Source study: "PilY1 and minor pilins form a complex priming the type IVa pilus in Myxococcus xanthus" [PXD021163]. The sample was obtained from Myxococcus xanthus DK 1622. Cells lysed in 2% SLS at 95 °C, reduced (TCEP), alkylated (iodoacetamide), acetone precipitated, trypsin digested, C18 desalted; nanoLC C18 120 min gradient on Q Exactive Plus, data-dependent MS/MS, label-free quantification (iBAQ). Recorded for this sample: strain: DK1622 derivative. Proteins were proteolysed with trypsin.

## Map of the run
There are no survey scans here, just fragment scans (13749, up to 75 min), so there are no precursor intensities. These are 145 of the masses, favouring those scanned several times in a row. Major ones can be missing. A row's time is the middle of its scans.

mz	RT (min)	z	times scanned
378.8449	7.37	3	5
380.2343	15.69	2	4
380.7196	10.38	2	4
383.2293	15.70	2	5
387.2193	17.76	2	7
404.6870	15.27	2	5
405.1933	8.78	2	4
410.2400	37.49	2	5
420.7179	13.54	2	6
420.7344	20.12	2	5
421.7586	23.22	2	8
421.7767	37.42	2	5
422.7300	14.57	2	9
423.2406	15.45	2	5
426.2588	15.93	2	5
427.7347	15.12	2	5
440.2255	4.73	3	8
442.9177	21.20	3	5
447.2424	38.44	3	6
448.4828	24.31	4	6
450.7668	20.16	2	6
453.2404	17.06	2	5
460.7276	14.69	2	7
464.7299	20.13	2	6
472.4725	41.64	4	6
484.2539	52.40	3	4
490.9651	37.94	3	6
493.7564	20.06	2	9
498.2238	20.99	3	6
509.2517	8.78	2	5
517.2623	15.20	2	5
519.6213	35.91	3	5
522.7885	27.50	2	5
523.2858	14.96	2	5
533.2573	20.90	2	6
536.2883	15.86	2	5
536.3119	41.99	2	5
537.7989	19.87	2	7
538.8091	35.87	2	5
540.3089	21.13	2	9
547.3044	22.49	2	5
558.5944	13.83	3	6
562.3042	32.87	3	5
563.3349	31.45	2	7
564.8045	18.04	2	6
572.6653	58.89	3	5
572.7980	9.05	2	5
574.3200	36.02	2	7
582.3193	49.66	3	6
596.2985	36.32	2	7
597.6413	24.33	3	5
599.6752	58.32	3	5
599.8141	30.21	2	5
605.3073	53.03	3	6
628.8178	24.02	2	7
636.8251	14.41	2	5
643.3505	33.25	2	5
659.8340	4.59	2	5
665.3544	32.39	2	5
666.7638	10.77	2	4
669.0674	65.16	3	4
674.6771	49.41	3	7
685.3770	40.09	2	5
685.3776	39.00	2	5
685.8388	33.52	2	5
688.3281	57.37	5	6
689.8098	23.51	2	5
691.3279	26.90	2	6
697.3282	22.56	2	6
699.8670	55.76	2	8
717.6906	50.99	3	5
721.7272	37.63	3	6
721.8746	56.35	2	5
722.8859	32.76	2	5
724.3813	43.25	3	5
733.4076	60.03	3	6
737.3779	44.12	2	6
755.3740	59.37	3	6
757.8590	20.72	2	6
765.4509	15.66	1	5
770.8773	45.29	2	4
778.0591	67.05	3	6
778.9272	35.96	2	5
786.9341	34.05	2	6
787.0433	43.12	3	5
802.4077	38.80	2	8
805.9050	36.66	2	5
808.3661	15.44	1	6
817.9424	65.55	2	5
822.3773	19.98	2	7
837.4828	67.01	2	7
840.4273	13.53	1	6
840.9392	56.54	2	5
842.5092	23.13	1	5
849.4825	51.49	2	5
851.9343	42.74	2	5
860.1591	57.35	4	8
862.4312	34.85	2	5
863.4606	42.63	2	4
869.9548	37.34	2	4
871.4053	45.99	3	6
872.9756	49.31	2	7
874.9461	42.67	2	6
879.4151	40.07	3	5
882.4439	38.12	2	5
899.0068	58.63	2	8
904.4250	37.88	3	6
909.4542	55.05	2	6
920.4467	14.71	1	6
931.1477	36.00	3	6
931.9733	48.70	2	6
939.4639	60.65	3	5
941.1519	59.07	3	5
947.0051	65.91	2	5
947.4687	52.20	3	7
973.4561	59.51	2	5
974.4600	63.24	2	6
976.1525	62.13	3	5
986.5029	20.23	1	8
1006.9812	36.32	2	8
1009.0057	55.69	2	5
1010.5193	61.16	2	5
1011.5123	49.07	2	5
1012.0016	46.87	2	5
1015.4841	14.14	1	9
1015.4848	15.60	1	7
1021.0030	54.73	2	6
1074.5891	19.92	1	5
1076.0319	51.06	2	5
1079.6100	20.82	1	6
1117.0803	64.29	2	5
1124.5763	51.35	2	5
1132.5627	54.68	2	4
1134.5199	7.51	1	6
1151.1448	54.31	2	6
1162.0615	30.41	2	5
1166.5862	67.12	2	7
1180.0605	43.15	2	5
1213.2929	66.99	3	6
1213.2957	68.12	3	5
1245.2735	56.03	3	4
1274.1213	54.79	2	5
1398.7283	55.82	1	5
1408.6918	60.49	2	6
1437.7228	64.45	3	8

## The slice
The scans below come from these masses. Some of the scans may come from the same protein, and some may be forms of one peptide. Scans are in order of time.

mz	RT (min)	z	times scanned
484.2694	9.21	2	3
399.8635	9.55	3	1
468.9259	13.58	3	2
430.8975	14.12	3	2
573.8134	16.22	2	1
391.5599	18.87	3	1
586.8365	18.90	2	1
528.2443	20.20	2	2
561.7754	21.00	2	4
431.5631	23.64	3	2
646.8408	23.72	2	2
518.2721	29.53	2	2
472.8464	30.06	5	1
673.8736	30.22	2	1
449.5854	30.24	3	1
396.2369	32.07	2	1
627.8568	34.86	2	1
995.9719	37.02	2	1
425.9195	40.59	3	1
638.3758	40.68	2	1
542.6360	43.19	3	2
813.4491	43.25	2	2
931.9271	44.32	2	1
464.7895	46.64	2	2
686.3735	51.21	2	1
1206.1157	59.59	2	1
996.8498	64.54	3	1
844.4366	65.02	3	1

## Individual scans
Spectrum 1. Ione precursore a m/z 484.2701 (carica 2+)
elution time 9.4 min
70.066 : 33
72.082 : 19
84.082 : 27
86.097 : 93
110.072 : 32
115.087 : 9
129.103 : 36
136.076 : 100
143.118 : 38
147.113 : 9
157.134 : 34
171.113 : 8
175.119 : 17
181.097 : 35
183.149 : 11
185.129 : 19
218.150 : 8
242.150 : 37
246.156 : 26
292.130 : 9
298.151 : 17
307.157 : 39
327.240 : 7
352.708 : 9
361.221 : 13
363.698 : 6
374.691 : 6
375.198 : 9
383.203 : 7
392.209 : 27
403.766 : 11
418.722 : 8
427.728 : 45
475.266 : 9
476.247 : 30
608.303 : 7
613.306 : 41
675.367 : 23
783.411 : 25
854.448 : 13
What it could be:
#1 LAGLHTEAR - 99%
Source protein: Tetratricopeptide repeat protein (MXAN_2541, Q1D9B3)
Annotated peaks: 175.119 y1, 246.156 y2, 375.198 y3, 476.247 y4, 613.306 y5, 307.157 y5(2+), 363.698 y6(2+), 783.411 y7, 392.209 y7(2+), 854.448 y8, 427.728 y8(2+), 185.129 b2, 242.150 b3, 298.151 y5-H2O(2+), 383.203 y7-H2O(2+), 418.722 y8-H2O(2+), 157.134 a2, 475.266 precursor-H2O(2+), 143.118 internal GL-CO, 171.113 internal GL, 86.097 immonium L/I, 110.072 immonium H

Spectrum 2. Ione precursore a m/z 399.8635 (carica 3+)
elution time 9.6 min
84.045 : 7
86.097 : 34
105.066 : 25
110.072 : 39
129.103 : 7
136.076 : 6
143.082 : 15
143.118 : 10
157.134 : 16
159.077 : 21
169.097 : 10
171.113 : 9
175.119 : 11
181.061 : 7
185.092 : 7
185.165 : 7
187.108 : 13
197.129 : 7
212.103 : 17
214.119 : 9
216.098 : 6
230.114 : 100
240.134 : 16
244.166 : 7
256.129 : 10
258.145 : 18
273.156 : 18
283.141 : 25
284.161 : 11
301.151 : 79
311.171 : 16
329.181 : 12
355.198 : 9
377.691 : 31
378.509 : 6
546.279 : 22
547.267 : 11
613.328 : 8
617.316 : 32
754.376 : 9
What it could be:
#1 SQEVHAGQWR - 99%
Source protein: D-3-phosphoglycerate dehydrogenase (serA, Q1CYP3)
Annotated peaks: 175.119 y1, 546.279 y4, 617.316 y5, 754.376 y6, 377.691 y6(2+), 216.098 b2, 547.267 y9-NH3(2+), 84.045 immonium E-H2O, 110.072 immonium H

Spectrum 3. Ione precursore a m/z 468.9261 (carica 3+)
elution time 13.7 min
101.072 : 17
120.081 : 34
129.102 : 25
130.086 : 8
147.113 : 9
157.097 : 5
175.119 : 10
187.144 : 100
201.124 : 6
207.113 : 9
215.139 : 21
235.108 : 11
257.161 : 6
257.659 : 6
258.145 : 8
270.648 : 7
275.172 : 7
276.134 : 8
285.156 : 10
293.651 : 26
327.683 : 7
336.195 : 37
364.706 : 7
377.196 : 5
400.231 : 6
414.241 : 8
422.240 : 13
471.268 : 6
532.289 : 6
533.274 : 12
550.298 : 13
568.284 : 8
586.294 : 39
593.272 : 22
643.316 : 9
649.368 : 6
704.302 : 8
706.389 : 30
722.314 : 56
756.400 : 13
What it could be:
#1 RKDADIGVQFQK - 99%
Source protein: Tol-pal system protein YbgF (ygbF, Q1D227)
Annotated peaks: 147.113 y1, 275.172 y2, 422.240 y3, 550.298 y4, 649.368 y5, 706.389 y6, 400.231 b3, 471.268 b4, 586.294 b5, 293.651 b5(2+), 756.400 b7, 129.102 y1-H2O, 130.086 y1-NH3, 257.161 y2-H2O, 258.145 y2-NH3, 532.289 y4-H2O, 533.274 y4-NH3, 568.284 b5-H2O, 285.156 internal GVQ, 101.072 immonium Q, 120.081 immonium F

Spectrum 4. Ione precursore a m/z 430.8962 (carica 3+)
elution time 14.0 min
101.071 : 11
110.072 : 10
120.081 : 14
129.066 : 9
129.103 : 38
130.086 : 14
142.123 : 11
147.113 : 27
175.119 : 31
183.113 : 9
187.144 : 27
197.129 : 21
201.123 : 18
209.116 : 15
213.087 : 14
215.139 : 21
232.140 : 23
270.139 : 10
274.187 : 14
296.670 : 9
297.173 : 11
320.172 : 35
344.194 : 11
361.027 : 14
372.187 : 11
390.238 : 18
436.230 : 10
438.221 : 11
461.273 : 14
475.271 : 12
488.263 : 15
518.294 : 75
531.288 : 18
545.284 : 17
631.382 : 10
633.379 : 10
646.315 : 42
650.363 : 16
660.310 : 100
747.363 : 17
What it could be:
#1 RYPAGDLGASGVK - 90%
Source protein: NHL repeat protein (MXAN_6584, Q1CY18)
Annotated peaks: 147.113 y1, 390.238 y4, 461.273 y5, 518.294 y6, 631.382 y7, 320.172 b2, 209.116 b3(2+), 488.263 b4, 545.284 b5, 660.310 b6, 129.103 y1-H2O, 130.086 y1-NH3, 101.071 internal AG-CO, 129.066 internal AG

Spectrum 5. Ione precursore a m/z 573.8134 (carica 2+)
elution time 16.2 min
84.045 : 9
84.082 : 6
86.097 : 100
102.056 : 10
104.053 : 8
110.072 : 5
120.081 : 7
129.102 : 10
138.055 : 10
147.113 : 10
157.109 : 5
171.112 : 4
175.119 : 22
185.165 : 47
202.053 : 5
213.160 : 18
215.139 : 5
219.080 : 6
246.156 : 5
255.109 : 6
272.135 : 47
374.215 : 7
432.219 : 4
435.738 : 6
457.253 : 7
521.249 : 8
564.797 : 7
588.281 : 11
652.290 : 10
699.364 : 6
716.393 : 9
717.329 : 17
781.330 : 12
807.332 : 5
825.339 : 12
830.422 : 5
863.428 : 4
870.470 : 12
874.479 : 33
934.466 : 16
What it could be:
#1 LVAM[+15.9949]QGEAALK - 85%
Source protein: Tol-pal system protein YbgF (ygbF, Q1D227)
Annotated peaks: 147.113 y1, 716.393 y7, 863.428 y8, 432.219 y8(2+), 934.466 y9, 213.160 b2, 129.102 y1-H2O, 699.364 y7-NH3, 870.470 y9-CH4SO, 185.165 a2, 171.112 internal VA, 219.080 internal AM[+15.9949], 84.045 immonium E-H2O, 84.082 immonium K-NH3, 86.097 immonium L/I, 102.056 immonium E, 104.053 immonium M

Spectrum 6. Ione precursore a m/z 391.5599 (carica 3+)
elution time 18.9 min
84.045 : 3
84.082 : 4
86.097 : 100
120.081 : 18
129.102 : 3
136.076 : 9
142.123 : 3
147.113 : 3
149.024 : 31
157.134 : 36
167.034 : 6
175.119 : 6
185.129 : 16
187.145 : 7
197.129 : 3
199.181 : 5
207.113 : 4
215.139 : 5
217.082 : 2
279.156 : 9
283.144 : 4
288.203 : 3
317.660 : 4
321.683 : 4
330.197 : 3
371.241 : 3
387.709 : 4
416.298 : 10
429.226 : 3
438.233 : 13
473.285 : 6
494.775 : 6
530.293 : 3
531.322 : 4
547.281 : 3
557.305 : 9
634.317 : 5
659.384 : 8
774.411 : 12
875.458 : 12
What it could be:
#1 LALTDQDLRK - 99%
Source protein: Tetratricopeptide repeat protein (MXAN_2541, Q1D9B3)
Annotated peaks: 147.113 y1, 416.298 y3, 531.322 y4, 659.384 y5, 330.197 y5(2+), 774.411 y6, 387.709 y6(2+), 875.458 y7, 438.233 y7(2+), 494.775 y8(2+), 530.293 y9(2+), 185.129 b2, 129.102 y1-H2O, 321.683 y5-NH3(2+), 429.226 y7-H2O(2+), 157.134 a2, 187.145 internal LT-CO, 197.129 internal LT-H2O, 215.139 internal LT, 217.082 internal TD, 84.045 immonium Q-NH3, 84.082 immonium K-NH3, 86.097 immonium L/I

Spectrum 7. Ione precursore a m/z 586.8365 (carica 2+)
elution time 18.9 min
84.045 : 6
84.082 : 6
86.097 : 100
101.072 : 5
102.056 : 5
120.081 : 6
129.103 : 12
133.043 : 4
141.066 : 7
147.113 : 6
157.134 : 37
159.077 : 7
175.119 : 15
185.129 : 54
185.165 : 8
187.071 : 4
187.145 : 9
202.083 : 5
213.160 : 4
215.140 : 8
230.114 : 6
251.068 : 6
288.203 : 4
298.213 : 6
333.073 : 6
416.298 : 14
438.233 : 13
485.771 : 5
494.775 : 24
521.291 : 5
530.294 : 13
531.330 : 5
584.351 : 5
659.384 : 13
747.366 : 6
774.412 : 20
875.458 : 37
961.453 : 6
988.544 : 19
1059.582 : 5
The same neutral mass as scan 6, at another charge and at about the same time. Recurring here: that scan's y3, y4, y5, y6, y7, y7(2+), y8(2+) and y9(2+).
What it could be:
#1 LALTDQDLRK - 99%
Source protein: Tetratricopeptide repeat protein (MXAN_2541, Q1D9B3)
Annotated peaks: 147.113 y1, 416.298 y3, 531.330 y4, 659.384 y5, 774.412 y6, 875.458 y7, 438.233 y7(2+), 988.544 y8, 494.775 y8(2+), 1059.582 y9, 530.294 y9(2+), 185.129 b2, 298.213 b3, 129.103 y1-H2O, 485.771 y8-H2O(2+), 521.291 y9-H2O(2+), 157.134 a2, 187.145 internal LT-CO, 215.140 internal LT, 84.045 immonium Q-NH3, 84.082 immonium K-NH3, 86.097 immonium L/I, 101.072 immonium Q

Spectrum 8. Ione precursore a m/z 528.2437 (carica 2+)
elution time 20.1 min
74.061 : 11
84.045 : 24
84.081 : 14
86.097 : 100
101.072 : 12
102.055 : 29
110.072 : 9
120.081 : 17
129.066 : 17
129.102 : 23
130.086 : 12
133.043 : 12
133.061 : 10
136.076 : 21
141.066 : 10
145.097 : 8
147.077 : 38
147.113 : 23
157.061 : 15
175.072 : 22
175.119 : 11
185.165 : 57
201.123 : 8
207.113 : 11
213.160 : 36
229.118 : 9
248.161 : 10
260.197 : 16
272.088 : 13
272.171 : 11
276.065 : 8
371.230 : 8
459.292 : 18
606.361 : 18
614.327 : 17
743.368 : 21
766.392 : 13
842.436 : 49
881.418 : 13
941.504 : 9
What it could be:
#1 SSDC[+57.0215]FAQLK - 99%
Source protein: Tol-pal system protein YbgF (ygbF, Q1D227)
Annotated peaks: 147.113 y1, 260.197 y2, 459.292 y4, 606.361 y5, 766.392 y6, 881.418 y7, 175.072 b2, 129.102 y1-H2O, 130.086 y1-NH3, 371.230 y3-NH3, 157.061 b2-H2O, 272.088 b3-H2O, 147.077 a2, 276.065 internal DC[+57.0215], 84.045 immonium Q-NH3, 84.081 immonium K-NH3, 86.097 immonium L/I, 101.072 immonium Q, 120.081 immonium F, 133.043 immonium C(cam)

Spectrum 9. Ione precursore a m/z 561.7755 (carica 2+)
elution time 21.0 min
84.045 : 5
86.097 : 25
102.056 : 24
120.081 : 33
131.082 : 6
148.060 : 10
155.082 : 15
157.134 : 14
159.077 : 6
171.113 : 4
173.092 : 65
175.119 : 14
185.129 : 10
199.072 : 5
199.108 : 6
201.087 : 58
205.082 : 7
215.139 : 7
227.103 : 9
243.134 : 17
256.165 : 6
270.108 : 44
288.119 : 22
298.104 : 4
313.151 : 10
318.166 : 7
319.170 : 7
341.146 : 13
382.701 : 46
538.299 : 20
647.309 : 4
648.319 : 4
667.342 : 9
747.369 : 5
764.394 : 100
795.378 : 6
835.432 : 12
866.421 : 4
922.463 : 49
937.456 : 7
What it could be:
#1 AESAPESYLR - 99%
Source protein: Tol-pal system protein YbgF (ygbF, Q1D227)
Annotated peaks: 175.119 y1, 538.299 y4, 667.342 y5, 764.394 y6, 382.701 y6(2+), 835.432 y7, 922.463 y8, 201.087 b2, 288.119 b3, 747.369 y6-NH3, 270.108 b3-H2O, 341.146 b4-H2O, 173.092 a2, 131.082 internal SA-CO, 159.077 internal SA, 199.108 internal PE-CO, 227.103 internal PE, 84.045 immonium E-H2O, 86.097 immonium L/I, 102.056 immonium E

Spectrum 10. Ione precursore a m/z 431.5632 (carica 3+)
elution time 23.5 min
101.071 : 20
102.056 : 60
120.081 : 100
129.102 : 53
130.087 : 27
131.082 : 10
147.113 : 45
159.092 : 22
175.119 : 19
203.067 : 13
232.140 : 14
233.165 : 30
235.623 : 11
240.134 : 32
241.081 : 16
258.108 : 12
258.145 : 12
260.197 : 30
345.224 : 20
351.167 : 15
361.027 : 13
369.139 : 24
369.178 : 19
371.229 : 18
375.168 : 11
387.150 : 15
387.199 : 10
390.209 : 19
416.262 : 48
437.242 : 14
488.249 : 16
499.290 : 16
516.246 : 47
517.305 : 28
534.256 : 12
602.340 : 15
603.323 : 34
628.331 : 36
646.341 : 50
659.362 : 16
What it could be:
#1 EKEFLEEQLK - 99%
Source protein: Tetratricopeptide repeat protein (MXAN_2541, Q1D9B3)
Annotated peaks: 147.113 y1, 260.197 y2, 646.341 y5, 258.145 b2, 534.256 b4, 129.102 y1-H2O, 130.087 y1-NH3, 371.229 y3-NH3, 499.290 y4-H2O, 628.331 y5-H2O, 240.134 b2-H2O, 369.178 b3-H2O, 516.246 b4-H2O, 102.056 a1, 258.108 internal EQ, 369.139 internal EEQ-H2O, 387.150 internal EEQ, 101.071 immonium Q, 120.081 immonium F

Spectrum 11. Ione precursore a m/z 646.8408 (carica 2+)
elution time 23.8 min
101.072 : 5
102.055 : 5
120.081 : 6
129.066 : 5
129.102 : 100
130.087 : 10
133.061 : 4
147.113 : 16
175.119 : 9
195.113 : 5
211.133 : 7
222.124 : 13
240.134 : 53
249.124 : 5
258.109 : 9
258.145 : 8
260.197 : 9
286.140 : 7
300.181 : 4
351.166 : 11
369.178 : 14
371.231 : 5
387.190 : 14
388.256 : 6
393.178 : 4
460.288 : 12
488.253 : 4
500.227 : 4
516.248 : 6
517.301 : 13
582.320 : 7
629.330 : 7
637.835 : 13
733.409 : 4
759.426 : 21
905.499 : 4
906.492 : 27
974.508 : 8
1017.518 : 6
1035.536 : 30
The same neutral mass as scan 10, in a different charge state and at about the same time. Recurring here: scan 10's b2, y1 and y2.
What it could be:
#1 EKEFLEEQLK - 99%
Source protein: Tetratricopeptide repeat protein (MXAN_2541, Q1D9B3)
Annotated peaks: 147.113 y1, 260.197 y2, 388.256 y3, 517.301 y4, 759.426 y6, 906.492 y7, 1035.536 y8, 582.320 y9(2+), 258.145 b2, 387.190 b3, 129.102 y1-H2O, 130.087 y1-NH3, 371.231 y3-NH3, 1017.518 y8-H2O, 240.134 b2-H2O, 369.178 b3-H2O, 516.248 b4-H2O, 629.330 b5-H2O, 102.055 a1, 637.835 precursor-H2O(2+), 258.109 internal EQ, 101.072 immonium Q, 120.081 immonium F

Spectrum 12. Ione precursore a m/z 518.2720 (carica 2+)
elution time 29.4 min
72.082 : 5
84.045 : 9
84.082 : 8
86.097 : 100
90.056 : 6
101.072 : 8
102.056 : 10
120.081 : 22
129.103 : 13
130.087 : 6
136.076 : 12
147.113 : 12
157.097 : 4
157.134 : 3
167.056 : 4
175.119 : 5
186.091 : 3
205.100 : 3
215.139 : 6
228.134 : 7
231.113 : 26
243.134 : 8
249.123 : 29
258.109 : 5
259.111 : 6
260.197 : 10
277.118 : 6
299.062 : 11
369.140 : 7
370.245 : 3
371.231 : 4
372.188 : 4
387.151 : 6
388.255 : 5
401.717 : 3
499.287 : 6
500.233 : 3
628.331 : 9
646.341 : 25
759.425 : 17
Against scan 11, the neutral mass is about 257.14 Da lighter. The peaks in common include that scan's y1, y2, y3 and y6.
What it could be:
#1 EFLEEQLK - 99%
Source protein: Tetratricopeptide repeat protein (MXAN_2541, Q1D9B3)
Annotated peaks: 147.113 y1, 260.197 y2, 388.255 y3, 646.341 y5, 759.425 y6, 277.118 b2, 129.103 y1-H2O, 130.087 y1-NH3, 370.245 y3-H2O, 371.231 y3-NH3, 499.287 y4-H2O, 628.331 y5-H2O, 259.111 b2-H2O, 372.188 b3-H2O, 102.056 a1, 249.123 a2, 215.139 internal LE-CO, 243.134 internal LE, 258.109 internal EQ, 369.140 internal EEQ-H2O, 387.151 internal EEQ, 500.233 internal LEEQ, 84.045 immonium E-H2O, 84.082 immonium K-NH3, 86.097 immonium L/I, 101.072 immonium Q, 120.081 immonium F

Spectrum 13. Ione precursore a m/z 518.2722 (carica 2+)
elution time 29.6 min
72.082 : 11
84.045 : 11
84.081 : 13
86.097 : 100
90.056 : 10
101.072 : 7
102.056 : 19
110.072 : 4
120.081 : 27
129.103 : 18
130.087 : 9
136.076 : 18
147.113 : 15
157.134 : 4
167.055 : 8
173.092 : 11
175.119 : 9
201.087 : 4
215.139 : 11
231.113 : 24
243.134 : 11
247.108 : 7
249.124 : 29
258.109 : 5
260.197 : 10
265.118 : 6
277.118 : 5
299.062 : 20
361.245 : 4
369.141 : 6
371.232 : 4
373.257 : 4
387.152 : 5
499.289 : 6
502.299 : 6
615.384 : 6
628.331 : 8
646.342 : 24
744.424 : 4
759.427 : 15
Same precursor as scan 12 and at about the same time. Shared peaks include that scan's b2, y1, y2, y5 and y6.
What it could be:
#1 EFLEEQLK - 99%
Source protein: Tetratricopeptide repeat protein (MXAN_2541, Q1D9B3)
Annotated peaks: 147.113 y1, 260.197 y2, 646.342 y5, 759.427 y6, 277.118 b2, 129.103 y1-H2O, 130.087 y1-NH3, 371.232 y3-NH3, 499.289 y4-H2O, 628.331 y5-H2O, 102.056 a1, 249.124 a2, 215.139 internal LE-CO, 243.134 internal LE, 258.109 internal EQ, 369.141 internal EEQ-H2O, 387.152 internal EEQ, 84.045 immonium E-H2O, 84.081 immonium K-NH3, 86.097 immonium L/I, 101.072 immonium Q, 120.081 immonium F

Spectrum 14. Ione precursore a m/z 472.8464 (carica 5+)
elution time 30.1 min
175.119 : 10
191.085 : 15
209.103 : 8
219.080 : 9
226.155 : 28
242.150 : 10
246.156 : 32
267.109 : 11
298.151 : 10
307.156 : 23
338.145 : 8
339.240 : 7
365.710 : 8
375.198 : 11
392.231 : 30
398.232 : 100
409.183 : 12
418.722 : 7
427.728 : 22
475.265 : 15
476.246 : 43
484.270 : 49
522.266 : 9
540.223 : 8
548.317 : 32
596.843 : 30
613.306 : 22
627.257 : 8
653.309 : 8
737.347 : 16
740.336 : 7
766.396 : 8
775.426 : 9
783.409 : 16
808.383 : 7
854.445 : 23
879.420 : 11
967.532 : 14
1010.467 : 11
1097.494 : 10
Against scan 1, the neutral mass is about 1392.67 Da heavier. Recurring here: that scan's y2, y3, y4, y5, y5(2+), y7, y8 and y8(2+).
What it could be:
#1 ASMAAHELLEDPKLAGLHTEAR - 99%
Source protein: Tetratricopeptide repeat protein (MXAN_2541, Q1D9B3)
Annotated peaks: 175.119 y1, 246.156 y2, 375.198 y3, 476.246 y4, 613.306 y5, 307.156 y5(2+), 783.409 y7, 854.445 y8, 427.728 y8(2+), 967.532 y9, 484.270 y9(2+), 548.317 y10(2+), 596.843 y11(2+), 398.232 y11(3+), 775.426 y14(2+), 298.151 y5-H2O(2+), 418.722 y8-H2O(2+), 475.265 y9-H2O(2+), 191.085 internal SM-CO, 209.103 internal AH, 219.080 internal SM, 226.155 internal PK, 242.150 internal LAG, 267.109 internal HE, 338.145 internal AHE, 339.240 internal PKL, 409.183 internal AAHE

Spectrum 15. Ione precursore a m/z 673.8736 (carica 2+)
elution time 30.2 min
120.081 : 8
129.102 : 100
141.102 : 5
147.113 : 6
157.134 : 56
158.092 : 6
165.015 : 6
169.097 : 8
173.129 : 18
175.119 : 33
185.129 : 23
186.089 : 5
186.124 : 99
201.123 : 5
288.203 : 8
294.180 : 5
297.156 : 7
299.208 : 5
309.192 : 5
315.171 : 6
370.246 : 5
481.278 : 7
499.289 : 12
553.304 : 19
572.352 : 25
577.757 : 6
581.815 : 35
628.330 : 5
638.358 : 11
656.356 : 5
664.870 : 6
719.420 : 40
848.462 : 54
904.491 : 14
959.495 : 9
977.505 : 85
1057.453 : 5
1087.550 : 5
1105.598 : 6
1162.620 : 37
What it could be:
#1 ALGKEEFGNIIR - 99%
Source protein: Type IV pilus secretin PilQ (pilQ, Q1D0B4)
Annotated peaks: 175.119 y1, 288.203 y2, 572.352 y5, 719.420 y6, 848.462 y7, 977.505 y8, 1105.598 y9, 553.304 y9(2+), 1162.620 y10, 581.815 y10(2+), 638.358 y11(2+), 185.129 b2, 370.246 b4, 499.289 b5, 628.330 b6, 158.092 y1-NH3, 959.495 y8-H2O, 481.278 b5-H2O, 157.134 a2, 664.870 precursor-H2O(2+), 186.124 internal GK, 299.208 internal LGK, 120.081 immonium F

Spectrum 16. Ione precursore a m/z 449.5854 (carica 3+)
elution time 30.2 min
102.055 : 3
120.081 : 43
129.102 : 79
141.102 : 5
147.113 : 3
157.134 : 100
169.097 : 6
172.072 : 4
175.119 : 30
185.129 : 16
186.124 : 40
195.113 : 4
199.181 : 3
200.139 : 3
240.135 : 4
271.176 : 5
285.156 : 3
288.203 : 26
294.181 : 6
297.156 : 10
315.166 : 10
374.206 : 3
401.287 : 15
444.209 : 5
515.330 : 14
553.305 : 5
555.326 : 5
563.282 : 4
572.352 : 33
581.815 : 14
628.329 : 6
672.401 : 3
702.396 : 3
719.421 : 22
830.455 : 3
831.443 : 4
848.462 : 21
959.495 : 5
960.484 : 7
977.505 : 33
The same neutral mass as scan 15, at another charge and at about the same time. Recurring here: that scan's y1, y2, y5, y6, y7, y8, y9(2+) and y10(2+).
What it could be:
#1 ALGKEEFGNIIR - 99%
Source protein: Type IV pilus secretin PilQ (pilQ, Q1D0B4)
Annotated peaks: 175.119 y1, 288.203 y2, 401.287 y3, 515.330 y4, 572.352 y5, 719.421 y6, 848.462 y7, 977.505 y8, 553.305 y9(2+), 581.815 y10(2+), 185.129 b2, 628.329 b6, 271.176 y2-NH3, 555.326 y5-NH3, 702.396 y6-NH3, 830.455 y7-H2O, 831.443 y7-NH3, 959.495 y8-H2O, 960.484 y8-NH3, 157.134 a2, 172.072 internal GN, 186.124 internal GK, 285.156 internal GNI, 297.156 internal GKE-H2O, 315.166 internal GKE, 444.209 internal GKEE, 102.055 immonium E, 120.081 immonium F

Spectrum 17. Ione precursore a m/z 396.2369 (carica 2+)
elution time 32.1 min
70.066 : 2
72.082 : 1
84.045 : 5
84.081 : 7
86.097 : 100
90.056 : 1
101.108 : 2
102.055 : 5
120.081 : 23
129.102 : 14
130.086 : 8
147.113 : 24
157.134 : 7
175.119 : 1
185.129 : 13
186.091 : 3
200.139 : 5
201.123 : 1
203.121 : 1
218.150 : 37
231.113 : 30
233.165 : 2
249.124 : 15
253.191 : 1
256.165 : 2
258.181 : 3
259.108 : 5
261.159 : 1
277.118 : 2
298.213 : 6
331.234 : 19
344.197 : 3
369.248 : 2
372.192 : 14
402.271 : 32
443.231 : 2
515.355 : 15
What it could be:
#1 EFLALAK - 99%
Source protein: Tol-pal system protein YbgF (ygbF, Q1D227)
Annotated peaks: 147.113 y1, 218.150 y2, 331.234 y3, 402.271 y4, 515.355 y5, 258.181 y5(2+), 277.118 b2, 129.102 y1-H2O, 130.086 y1-NH3, 200.139 y2-H2O, 201.123 y2-NH3, 259.108 b2-H2O, 372.192 b3-H2O, 443.231 b4-H2O, 102.055 a1, 249.124 a2, 157.134 internal LA-CO, 185.129 internal LA, 233.165 internal FL-CO, 256.165 internal ALA, 261.159 internal FL, 298.213 internal LAL, 369.248 internal LALA, 84.045 immonium E-H2O, 84.081 immonium K-NH3, 86.097 immonium L/I, 101.108 immonium K, 120.081 immonium F

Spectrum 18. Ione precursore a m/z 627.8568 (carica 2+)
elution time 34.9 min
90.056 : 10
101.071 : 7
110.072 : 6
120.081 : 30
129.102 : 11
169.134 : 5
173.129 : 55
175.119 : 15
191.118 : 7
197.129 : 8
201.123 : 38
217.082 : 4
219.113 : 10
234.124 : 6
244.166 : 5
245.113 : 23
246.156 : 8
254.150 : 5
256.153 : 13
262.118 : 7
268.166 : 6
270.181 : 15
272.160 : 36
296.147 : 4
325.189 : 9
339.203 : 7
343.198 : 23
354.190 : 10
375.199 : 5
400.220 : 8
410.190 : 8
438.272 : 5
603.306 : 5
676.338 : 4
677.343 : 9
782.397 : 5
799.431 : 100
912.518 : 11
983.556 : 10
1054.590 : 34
What it could be:
#1 TVAALPVVEEAR - 99%
Source protein: Type VI secretion system-associated lipoprotein (BHS09_23785, A0AAE6G2E7)
Annotated peaks: 175.119 y1, 246.156 y2, 375.199 y3, 603.306 y5, 799.431 y7, 400.220 y7(2+), 912.518 y8, 983.556 y9, 1054.590 y10, 201.123 b2, 272.160 b3, 343.198 b4, 254.150 b3-H2O, 325.189 b4-H2O, 438.272 b5-H2O, 173.129 a2, 244.166 a3, 169.134 internal PV-CO, 197.129 internal PV

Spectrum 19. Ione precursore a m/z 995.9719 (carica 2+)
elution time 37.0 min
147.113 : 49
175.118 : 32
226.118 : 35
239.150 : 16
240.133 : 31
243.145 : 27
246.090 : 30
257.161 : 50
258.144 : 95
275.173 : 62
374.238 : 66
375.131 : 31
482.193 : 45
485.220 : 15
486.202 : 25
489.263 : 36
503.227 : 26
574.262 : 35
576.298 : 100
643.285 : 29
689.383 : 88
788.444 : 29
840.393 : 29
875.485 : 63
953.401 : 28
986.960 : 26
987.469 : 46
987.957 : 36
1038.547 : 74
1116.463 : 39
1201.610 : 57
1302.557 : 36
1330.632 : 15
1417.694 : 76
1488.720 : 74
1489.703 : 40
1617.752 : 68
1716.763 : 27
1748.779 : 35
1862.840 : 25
What it could be:
#1 KNMEASEYYSVLSDVQK - 99%
Source protein: Tetratricopeptide repeat protein (MXAN_2541, Q1D9B3)
Annotated peaks: 147.113 y1, 275.173 y2, 374.238 y3, 489.263 y4, 576.298 y5, 689.383 y6, 788.444 y7, 875.485 y8, 1038.547 y9, 1201.610 y10, 1330.632 y11, 1417.694 y12, 1488.720 y13, 1617.752 y14, 1748.779 y15, 1862.840 y16, 243.145 b2, 503.227 b4, 574.262 b5, 953.401 b8, 1116.463 b9, 1302.557 b11, 1716.763 b15, 257.161 y2-H2O, 258.144 y2-NH3, 226.118 b2-NH3, 485.220 b4-H2O, 486.202 b4-NH3, 643.285 b6-H2O, 986.960 precursor-H2O(2+), 987.469 precursor-NH3(2+), 246.090 internal NM, 375.131 internal NME

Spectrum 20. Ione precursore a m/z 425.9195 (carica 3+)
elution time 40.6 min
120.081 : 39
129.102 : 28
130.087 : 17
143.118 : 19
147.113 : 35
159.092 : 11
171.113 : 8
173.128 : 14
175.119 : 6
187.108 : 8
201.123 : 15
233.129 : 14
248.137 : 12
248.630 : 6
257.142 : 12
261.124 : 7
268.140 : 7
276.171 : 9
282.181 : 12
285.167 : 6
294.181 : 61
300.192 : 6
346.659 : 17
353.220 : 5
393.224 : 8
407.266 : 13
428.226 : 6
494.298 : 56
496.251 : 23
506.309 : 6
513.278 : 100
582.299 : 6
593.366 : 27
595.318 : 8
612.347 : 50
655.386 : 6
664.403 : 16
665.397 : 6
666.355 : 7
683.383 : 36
What it could be:
#1 QRLDVAVSLFK - 99%
Source protein: Tetratricopeptide repeat protein (MXAN_2541, Q1D9B3)
Annotated peaks: 147.113 y1, 294.181 y2, 407.266 y3, 494.298 y4, 593.366 y5, 664.403 y6, 285.167 b2, 513.278 b4, 257.142 b4(2+), 612.347 b5, 683.383 b6, 129.102 y1-H2O, 130.087 y1-NH3, 276.171 y2-H2O, 268.140 b2-NH3, 496.251 b4-NH3, 248.137 b4-H2O(2+), 248.630 b4-NH3(2+), 595.318 b5-NH3, 666.355 b6-NH3, 655.386 a6, 143.118 internal VA-CO, 171.113 internal VA, 173.128 internal SL-CO, 187.108 internal VS, 201.123 internal SL, 282.181 internal VSL-H2O, 300.192 internal VSL, 120.081 immonium F

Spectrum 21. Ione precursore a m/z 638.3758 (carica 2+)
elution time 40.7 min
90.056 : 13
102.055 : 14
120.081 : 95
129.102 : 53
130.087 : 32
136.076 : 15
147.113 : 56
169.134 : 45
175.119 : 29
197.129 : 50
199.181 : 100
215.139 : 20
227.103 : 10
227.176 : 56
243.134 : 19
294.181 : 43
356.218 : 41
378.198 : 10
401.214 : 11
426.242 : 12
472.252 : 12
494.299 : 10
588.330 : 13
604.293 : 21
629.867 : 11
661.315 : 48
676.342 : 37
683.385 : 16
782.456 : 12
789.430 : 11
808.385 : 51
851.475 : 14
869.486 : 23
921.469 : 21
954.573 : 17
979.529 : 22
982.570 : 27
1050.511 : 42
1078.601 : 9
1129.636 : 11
Same neutral mass as scan 20, at another charge and at about the same time. The peaks in common include that scan's b6, y1, y2 and y4.
What it could be:
#1 QRLDVAVSLFK - 99%
Source protein: Tetratricopeptide repeat protein (MXAN_2541, Q1D9B3)
Annotated peaks: 147.113 y1, 294.181 y2, 494.299 y4, 683.385 b6, 782.456 b7, 869.486 b8, 982.570 b9, 1129.636 b10, 129.102 y1-H2O, 130.087 y1-NH3, 851.475 b8-H2O, 426.242 b8-H2O(2+), 954.573 a9, 629.867 precursor-NH3(2+), 120.081 immonium F
Likely co-fragmented peptide: IIEIFGPESSGK/2 at m/z 638.84, with 227.176 b2, 356.218 b3, 378.198 y4, 604.293 y6, 661.315 y7, 808.385 y8, 921.469 y9, 1050.511 y10

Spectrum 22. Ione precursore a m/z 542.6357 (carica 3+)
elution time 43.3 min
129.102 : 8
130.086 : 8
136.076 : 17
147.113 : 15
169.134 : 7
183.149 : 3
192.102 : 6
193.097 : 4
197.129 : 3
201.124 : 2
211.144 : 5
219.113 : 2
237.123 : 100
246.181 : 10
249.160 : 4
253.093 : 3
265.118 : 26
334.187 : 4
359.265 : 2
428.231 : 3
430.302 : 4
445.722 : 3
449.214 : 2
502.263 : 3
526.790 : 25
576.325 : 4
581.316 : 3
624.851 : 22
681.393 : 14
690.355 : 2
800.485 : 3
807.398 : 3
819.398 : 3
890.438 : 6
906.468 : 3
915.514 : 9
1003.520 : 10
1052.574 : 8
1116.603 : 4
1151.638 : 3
What it could be:
#1 TYLPVHDQLEALVK - 99%
Source protein: Tetratricopeptide repeat protein (MXAN_2541, Q1D9B3)
Annotated peaks: 147.113 y1, 246.181 y2, 359.265 y3, 430.302 y4, 800.485 y7, 915.514 y8, 1052.574 y9, 526.790 y9(2+), 1151.638 y10, 576.325 y10(2+), 624.851 y11(2+), 681.393 y12(2+), 265.118 b2, 129.102 y1-H2O, 130.086 y1-NH3, 237.123 a2, 169.134 internal PV-CO, 183.149 internal LP-CO, 197.129 internal PV, 211.144 internal LP, 253.093 internal HD, 334.187 internal PVH, 449.214 internal PVHD, 690.355 internal PVHDQL, 136.076 immonium Y

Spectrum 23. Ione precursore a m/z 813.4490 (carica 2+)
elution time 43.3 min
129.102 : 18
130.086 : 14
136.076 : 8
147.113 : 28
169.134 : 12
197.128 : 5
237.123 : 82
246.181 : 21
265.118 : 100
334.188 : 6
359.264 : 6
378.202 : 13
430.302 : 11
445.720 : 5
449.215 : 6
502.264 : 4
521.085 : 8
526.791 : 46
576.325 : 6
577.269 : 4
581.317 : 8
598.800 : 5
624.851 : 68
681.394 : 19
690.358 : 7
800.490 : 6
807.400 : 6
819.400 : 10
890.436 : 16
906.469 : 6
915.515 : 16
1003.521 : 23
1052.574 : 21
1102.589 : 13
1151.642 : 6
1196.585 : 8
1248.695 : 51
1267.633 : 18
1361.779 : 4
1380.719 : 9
Same neutral mass as scan 22, at another charge and at about the same time. The peaks in common include that scan's y7, y8, y9, y9(2+), y10, y10(2+), y11(2+) and y12(2+).
What it could be:
#1 TYLPVHDQLEALVK - 99%
Source protein: Tetratricopeptide repeat protein (MXAN_2541, Q1D9B3)
Annotated peaks: 147.113 y1, 246.181 y2, 359.264 y3, 430.302 y4, 800.490 y7, 915.515 y8, 1052.574 y9, 526.791 y9(2+), 1151.642 y10, 576.325 y10(2+), 1248.695 y11, 624.851 y11(2+), 1361.779 y12, 681.394 y12(2+), 265.118 b2, 378.202 b3, 1196.585 b10, 598.800 b10(2+), 1267.633 b11, 1380.719 b12, 129.102 y1-H2O, 130.086 y1-NH3, 237.123 a2, 169.134 internal PV-CO, 197.128 internal PV, 334.188 internal PVH, 449.215 internal PVHD, 577.269 internal PVHDQ, 690.358 internal PVHDQL, 136.076 immonium Y

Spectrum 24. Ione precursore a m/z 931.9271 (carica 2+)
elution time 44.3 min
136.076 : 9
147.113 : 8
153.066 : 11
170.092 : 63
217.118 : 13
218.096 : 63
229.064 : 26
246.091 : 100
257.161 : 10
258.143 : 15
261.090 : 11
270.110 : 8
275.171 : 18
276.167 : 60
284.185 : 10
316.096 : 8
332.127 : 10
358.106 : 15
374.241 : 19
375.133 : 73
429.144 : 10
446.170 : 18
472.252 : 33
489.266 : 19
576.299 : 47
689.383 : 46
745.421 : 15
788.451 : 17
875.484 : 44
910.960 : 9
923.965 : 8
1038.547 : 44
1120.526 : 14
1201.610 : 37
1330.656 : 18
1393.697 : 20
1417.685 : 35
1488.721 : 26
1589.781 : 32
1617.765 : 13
Against scan 19, this peptide measures about 128.09 Da lighter. Recurring here: scan 19's y7, y8, y9, y10, y11, y12, y13 and y14. Moved by the same mass: that scan's b4 to 375.133 (b3 here), b5 to 446.170 (b4 here).
What it could be:
#1 NMEASEYYSVLSDVQK - 99%
Source protein: Tetratricopeptide repeat protein (MXAN_2541, Q1D9B3)
Annotated peaks: 147.113 y1, 275.171 y2, 374.241 y3, 489.266 y4, 576.299 y5, 689.383 y6, 788.451 y7, 875.484 y8, 1038.547 y9, 1201.610 y10, 1330.656 y11, 1417.685 y12, 1488.721 y13, 1617.765 y14, 246.091 b2, 375.133 b3, 446.170 b4, 257.161 y2-H2O, 258.143 y2-NH3, 229.064 b2-NH3, 358.106 b3-NH3, 429.144 b4-NH3, 218.096 a2, 261.090 internal ME, 332.127 internal MEA, 136.076 immonium Y

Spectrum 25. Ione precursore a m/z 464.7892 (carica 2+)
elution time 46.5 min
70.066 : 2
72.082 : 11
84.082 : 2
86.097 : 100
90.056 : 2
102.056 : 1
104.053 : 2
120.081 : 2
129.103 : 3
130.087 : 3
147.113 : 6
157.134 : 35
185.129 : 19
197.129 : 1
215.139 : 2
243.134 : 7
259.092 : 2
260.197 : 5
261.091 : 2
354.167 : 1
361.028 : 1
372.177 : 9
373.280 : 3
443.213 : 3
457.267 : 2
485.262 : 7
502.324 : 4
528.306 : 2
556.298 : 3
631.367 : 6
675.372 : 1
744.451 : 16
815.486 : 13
What it could be:
#1 LALEELIK - 99%
Source protein: Tol-pal system protein YbgF (ygbF, Q1D227)
Annotated peaks: 147.113 y1, 260.197 y2, 373.280 y3, 502.324 y4, 631.367 y5, 744.451 y6, 815.486 y7, 185.129 b2, 556.298 b5, 129.103 y1-H2O, 130.087 y1-NH3, 157.134 a2, 528.306 a5, 215.139 internal LE-CO, 243.134 internal LE, 259.092 internal EE, 354.167 internal LEE-H2O, 372.177 internal LEE, 443.213 internal ALEE, 485.262 internal LEEL, 84.082 immonium K-NH3, 86.097 immonium L/I, 102.056 immonium E

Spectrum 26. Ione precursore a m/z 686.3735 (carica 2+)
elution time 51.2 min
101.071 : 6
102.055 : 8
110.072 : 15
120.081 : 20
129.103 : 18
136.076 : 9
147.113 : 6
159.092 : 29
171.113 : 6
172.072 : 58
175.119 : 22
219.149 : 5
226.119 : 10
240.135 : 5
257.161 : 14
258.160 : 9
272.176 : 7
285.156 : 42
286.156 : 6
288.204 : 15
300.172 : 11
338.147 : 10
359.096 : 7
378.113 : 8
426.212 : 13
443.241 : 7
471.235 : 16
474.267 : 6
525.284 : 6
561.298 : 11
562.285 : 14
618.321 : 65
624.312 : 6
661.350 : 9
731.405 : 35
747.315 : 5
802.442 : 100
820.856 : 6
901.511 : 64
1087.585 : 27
What it could be:
#1 GNLWVALGSGELR - 99%
Source protein: NHL repeat protein (MXAN_6584, Q1CY18)
Annotated peaks: 175.119 y1, 288.204 y2, 474.267 y4, 561.298 y5, 618.321 y6, 731.405 y7, 802.442 y8, 901.511 y9, 1087.585 y10, 172.072 b2, 285.156 b3, 471.235 b4, 624.312 b6-NH3, 257.161 a3, 443.241 a4, 171.113 internal VA, 258.160 internal WV-CO, 272.176 internal LW-CO, 286.156 internal WV, 300.172 internal LW, 102.055 immonium E, 159.092 immonium W

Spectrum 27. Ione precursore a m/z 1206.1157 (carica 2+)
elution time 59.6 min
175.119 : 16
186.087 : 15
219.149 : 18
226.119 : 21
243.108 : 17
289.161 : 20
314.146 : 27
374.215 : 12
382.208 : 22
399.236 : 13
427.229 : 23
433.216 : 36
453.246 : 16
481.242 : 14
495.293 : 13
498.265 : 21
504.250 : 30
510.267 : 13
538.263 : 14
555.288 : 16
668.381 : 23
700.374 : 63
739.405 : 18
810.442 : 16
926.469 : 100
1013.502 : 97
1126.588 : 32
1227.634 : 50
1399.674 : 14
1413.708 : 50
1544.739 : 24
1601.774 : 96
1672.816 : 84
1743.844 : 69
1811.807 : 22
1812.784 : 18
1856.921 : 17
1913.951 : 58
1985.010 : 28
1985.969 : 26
What it could be:
#1 AGGQLAGLAAGMWTLSPEPVAGSGGR - 99%
Source protein: NHL repeat protein (MXAN_6584, Q1CY18)
Annotated peaks: 175.119 y1, 289.161 y3, 433.216 y5, 504.250 y6, 700.374 y8, 926.469 y10, 1013.502 y11, 1126.588 y12, 1227.634 y13, 1413.708 y14, 1544.739 y15, 1601.774 y16, 1672.816 y17, 1743.844 y18, 1856.921 y19, 1913.951 y20, 1985.010 y21, 186.087 b3, 314.146 b4, 427.229 b5, 498.265 b6, 555.288 b7, 668.381 b8, 739.405 b9, 810.442 b10, 481.242 b6-NH3, 538.263 b7-NH3, 399.236 a5, 243.108 internal GGQ

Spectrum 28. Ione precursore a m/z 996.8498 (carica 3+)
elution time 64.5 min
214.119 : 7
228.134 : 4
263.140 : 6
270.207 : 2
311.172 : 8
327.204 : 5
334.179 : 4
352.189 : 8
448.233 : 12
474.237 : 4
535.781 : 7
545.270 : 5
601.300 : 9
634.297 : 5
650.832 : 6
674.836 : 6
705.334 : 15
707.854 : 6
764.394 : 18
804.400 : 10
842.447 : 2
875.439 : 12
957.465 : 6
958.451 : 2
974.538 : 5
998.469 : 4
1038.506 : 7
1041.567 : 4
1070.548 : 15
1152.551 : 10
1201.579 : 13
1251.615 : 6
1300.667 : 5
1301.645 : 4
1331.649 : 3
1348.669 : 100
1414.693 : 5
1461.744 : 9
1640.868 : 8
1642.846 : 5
What it could be:
#1 KSLQQQEDLMVNLLPVNYAVAADMAAR - 99%
Source protein: Type IV pilus secretin PilQ (pilQ, Q1D0B4)
Annotated peaks: 448.233 y4, 634.297 y6, 705.334 y7, 804.400 y8, 875.439 y9, 1038.506 y10, 1152.551 y11, 1251.615 y12, 1348.669 y13, 674.836 y13(2+), 1461.744 y14, 957.465 b8, 1070.548 b9, 535.781 b9(2+), 1201.579 b10, 601.300 b10(2+), 1300.667 b11, 650.832 b11(2+), 1414.693 b12, 707.854 b12(2+), 764.394 b13(2+), 1640.868 b14, 1331.649 y13-NH3, 214.119 internal VN, 228.134 internal NL, 311.172 internal PVN, 327.204 internal VNL, 334.179 internal YAV, 474.237 internal PVNY, 545.270 internal PVNYA

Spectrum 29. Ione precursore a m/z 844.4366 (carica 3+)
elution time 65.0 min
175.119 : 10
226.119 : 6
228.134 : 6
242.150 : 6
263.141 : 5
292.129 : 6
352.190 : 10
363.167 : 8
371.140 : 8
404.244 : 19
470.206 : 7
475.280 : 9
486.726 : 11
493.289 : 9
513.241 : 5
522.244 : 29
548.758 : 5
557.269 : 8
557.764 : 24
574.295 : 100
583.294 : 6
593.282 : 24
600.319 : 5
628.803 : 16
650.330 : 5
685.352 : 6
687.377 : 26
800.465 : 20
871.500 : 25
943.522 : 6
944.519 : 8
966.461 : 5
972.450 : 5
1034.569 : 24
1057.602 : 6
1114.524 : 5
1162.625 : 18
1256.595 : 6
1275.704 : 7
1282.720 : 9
What it could be:
#1 QVC[+57.0215]VLDGEAAAAAIQYALIPSSQR - 99%
Source protein: NHL repeat protein (MXAN_6584, Q1CY18)
Annotated peaks: 175.119 y1, 574.295 y5, 687.377 y6, 800.465 y7, 871.500 y8, 1034.569 y9, 1162.625 y10, 1275.704 y11, 228.134 b2, 600.319 b5, 972.450 b9, 1114.524 b11, 1256.595 b13, 557.269 y5-NH3, 371.140 b3-NH3, 470.206 b4-NH3, 583.294 b5-NH3, 242.150 internal IQ, 292.129 internal QY, 363.167 internal QYA

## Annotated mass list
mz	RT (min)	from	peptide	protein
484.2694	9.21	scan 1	LAGLHTEAR	Tetratricopeptide repeat protein (Q1D9B3)
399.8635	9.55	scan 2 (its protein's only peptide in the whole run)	SQEVHAGQWR	serA (rests on one peptide)
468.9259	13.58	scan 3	RKDADIGVQFQK	ygbF
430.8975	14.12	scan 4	RYPAGDLGASGVK	NHL repeat protein (Q1CY18)
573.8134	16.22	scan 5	LVAM[+15.9949]QGEAALK	ygbF
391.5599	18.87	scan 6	LALTDQDLRK	Tetratricopeptide repeat protein (Q1D9B3)
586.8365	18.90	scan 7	LALTDQDLRK	Tetratricopeptide repeat protein (Q1D9B3)
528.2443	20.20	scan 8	SSDC[+57.0215]FAQLK	ygbF
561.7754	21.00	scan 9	AESAPESYLR	ygbF
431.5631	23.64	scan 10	EKEFLEEQLK	Tetratricopeptide repeat protein (Q1D9B3)
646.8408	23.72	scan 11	EKEFLEEQLK	Tetratricopeptide repeat protein (Q1D9B3)
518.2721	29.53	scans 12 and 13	EFLEEQLK	Tetratricopeptide repeat protein (Q1D9B3)
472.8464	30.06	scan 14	ASMAAHELLEDPKLAGLHTEAR	Tetratricopeptide repeat protein (Q1D9B3)
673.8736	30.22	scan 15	ALGKEEFGNIIR	pilQ
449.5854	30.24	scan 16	ALGKEEFGNIIR	pilQ
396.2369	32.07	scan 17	EFLALAK	ygbF
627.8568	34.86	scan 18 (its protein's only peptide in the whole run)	TVAALPVVEEAR	Type VI secretion system-associated lipoprotein (A0AAE6G2E7) (rests on one peptide)
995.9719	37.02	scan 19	KNMEASEYYSVLSDVQK	Tetratricopeptide repeat protein (Q1D9B3)
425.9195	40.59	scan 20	QRLDVAVSLFK	Tetratricopeptide repeat protein (Q1D9B3)
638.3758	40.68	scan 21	QRLDVAVSLFK	Tetratricopeptide repeat protein (Q1D9B3)
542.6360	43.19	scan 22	TYLPVHDQLEALVK	Tetratricopeptide repeat protein (Q1D9B3)
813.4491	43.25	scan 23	TYLPVHDQLEALVK	Tetratricopeptide repeat protein (Q1D9B3)
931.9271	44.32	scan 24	NMEASEYYSVLSDVQK	Tetratricopeptide repeat protein (Q1D9B3)
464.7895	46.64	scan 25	LALEELIK	ygbF
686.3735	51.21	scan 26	GNLWVALGSGELR	NHL repeat protein (Q1CY18)
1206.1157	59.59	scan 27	AGGQLAGLAAGMWTLSPEPVAGSGGR	NHL repeat protein (Q1CY18)
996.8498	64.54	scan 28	KSLQQQEDLMVNLLPVNYAVAADMAAR	pilQ
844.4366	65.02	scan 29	QVC[+57.0215]VLDGEAAAAAIQYALIPSSQR	NHL repeat protein (Q1CY18)

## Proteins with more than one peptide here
- Scans 1, 6, 7, 10, 11, 12, 13, 14, 19, 20, 21, 22, 23 and 24: 9 peptides of Tetratricopeptide repeat protein (MXAN_2541, Q1D9B3). These scans cover residues 144-154, 161-182, 463-493, 514-523 and 602-611 of its 673 residues.
- Scans 3, 5, 8, 9, 17 and 25: 6 peptides of Tol-pal system protein YbgF (ygbF, Q1D227). These scans cover residues 120-131, 164-174, 193-199, 261-279 and 286-293 of its 323 residues.
- Scans 4, 26, 27 and 29: 4 peptides of NHL repeat protein (MXAN_6584, Q1CY18). These scans cover residues 110-135, 146-169 and 219-244 of its 481 residues.
- Scans 15, 16 and 28: 2 peptides of Type IV pilus secretin PilQ (pilQ, Q1D0B4). These scans cover residues 537-548 and 567-593 of its 901 residues.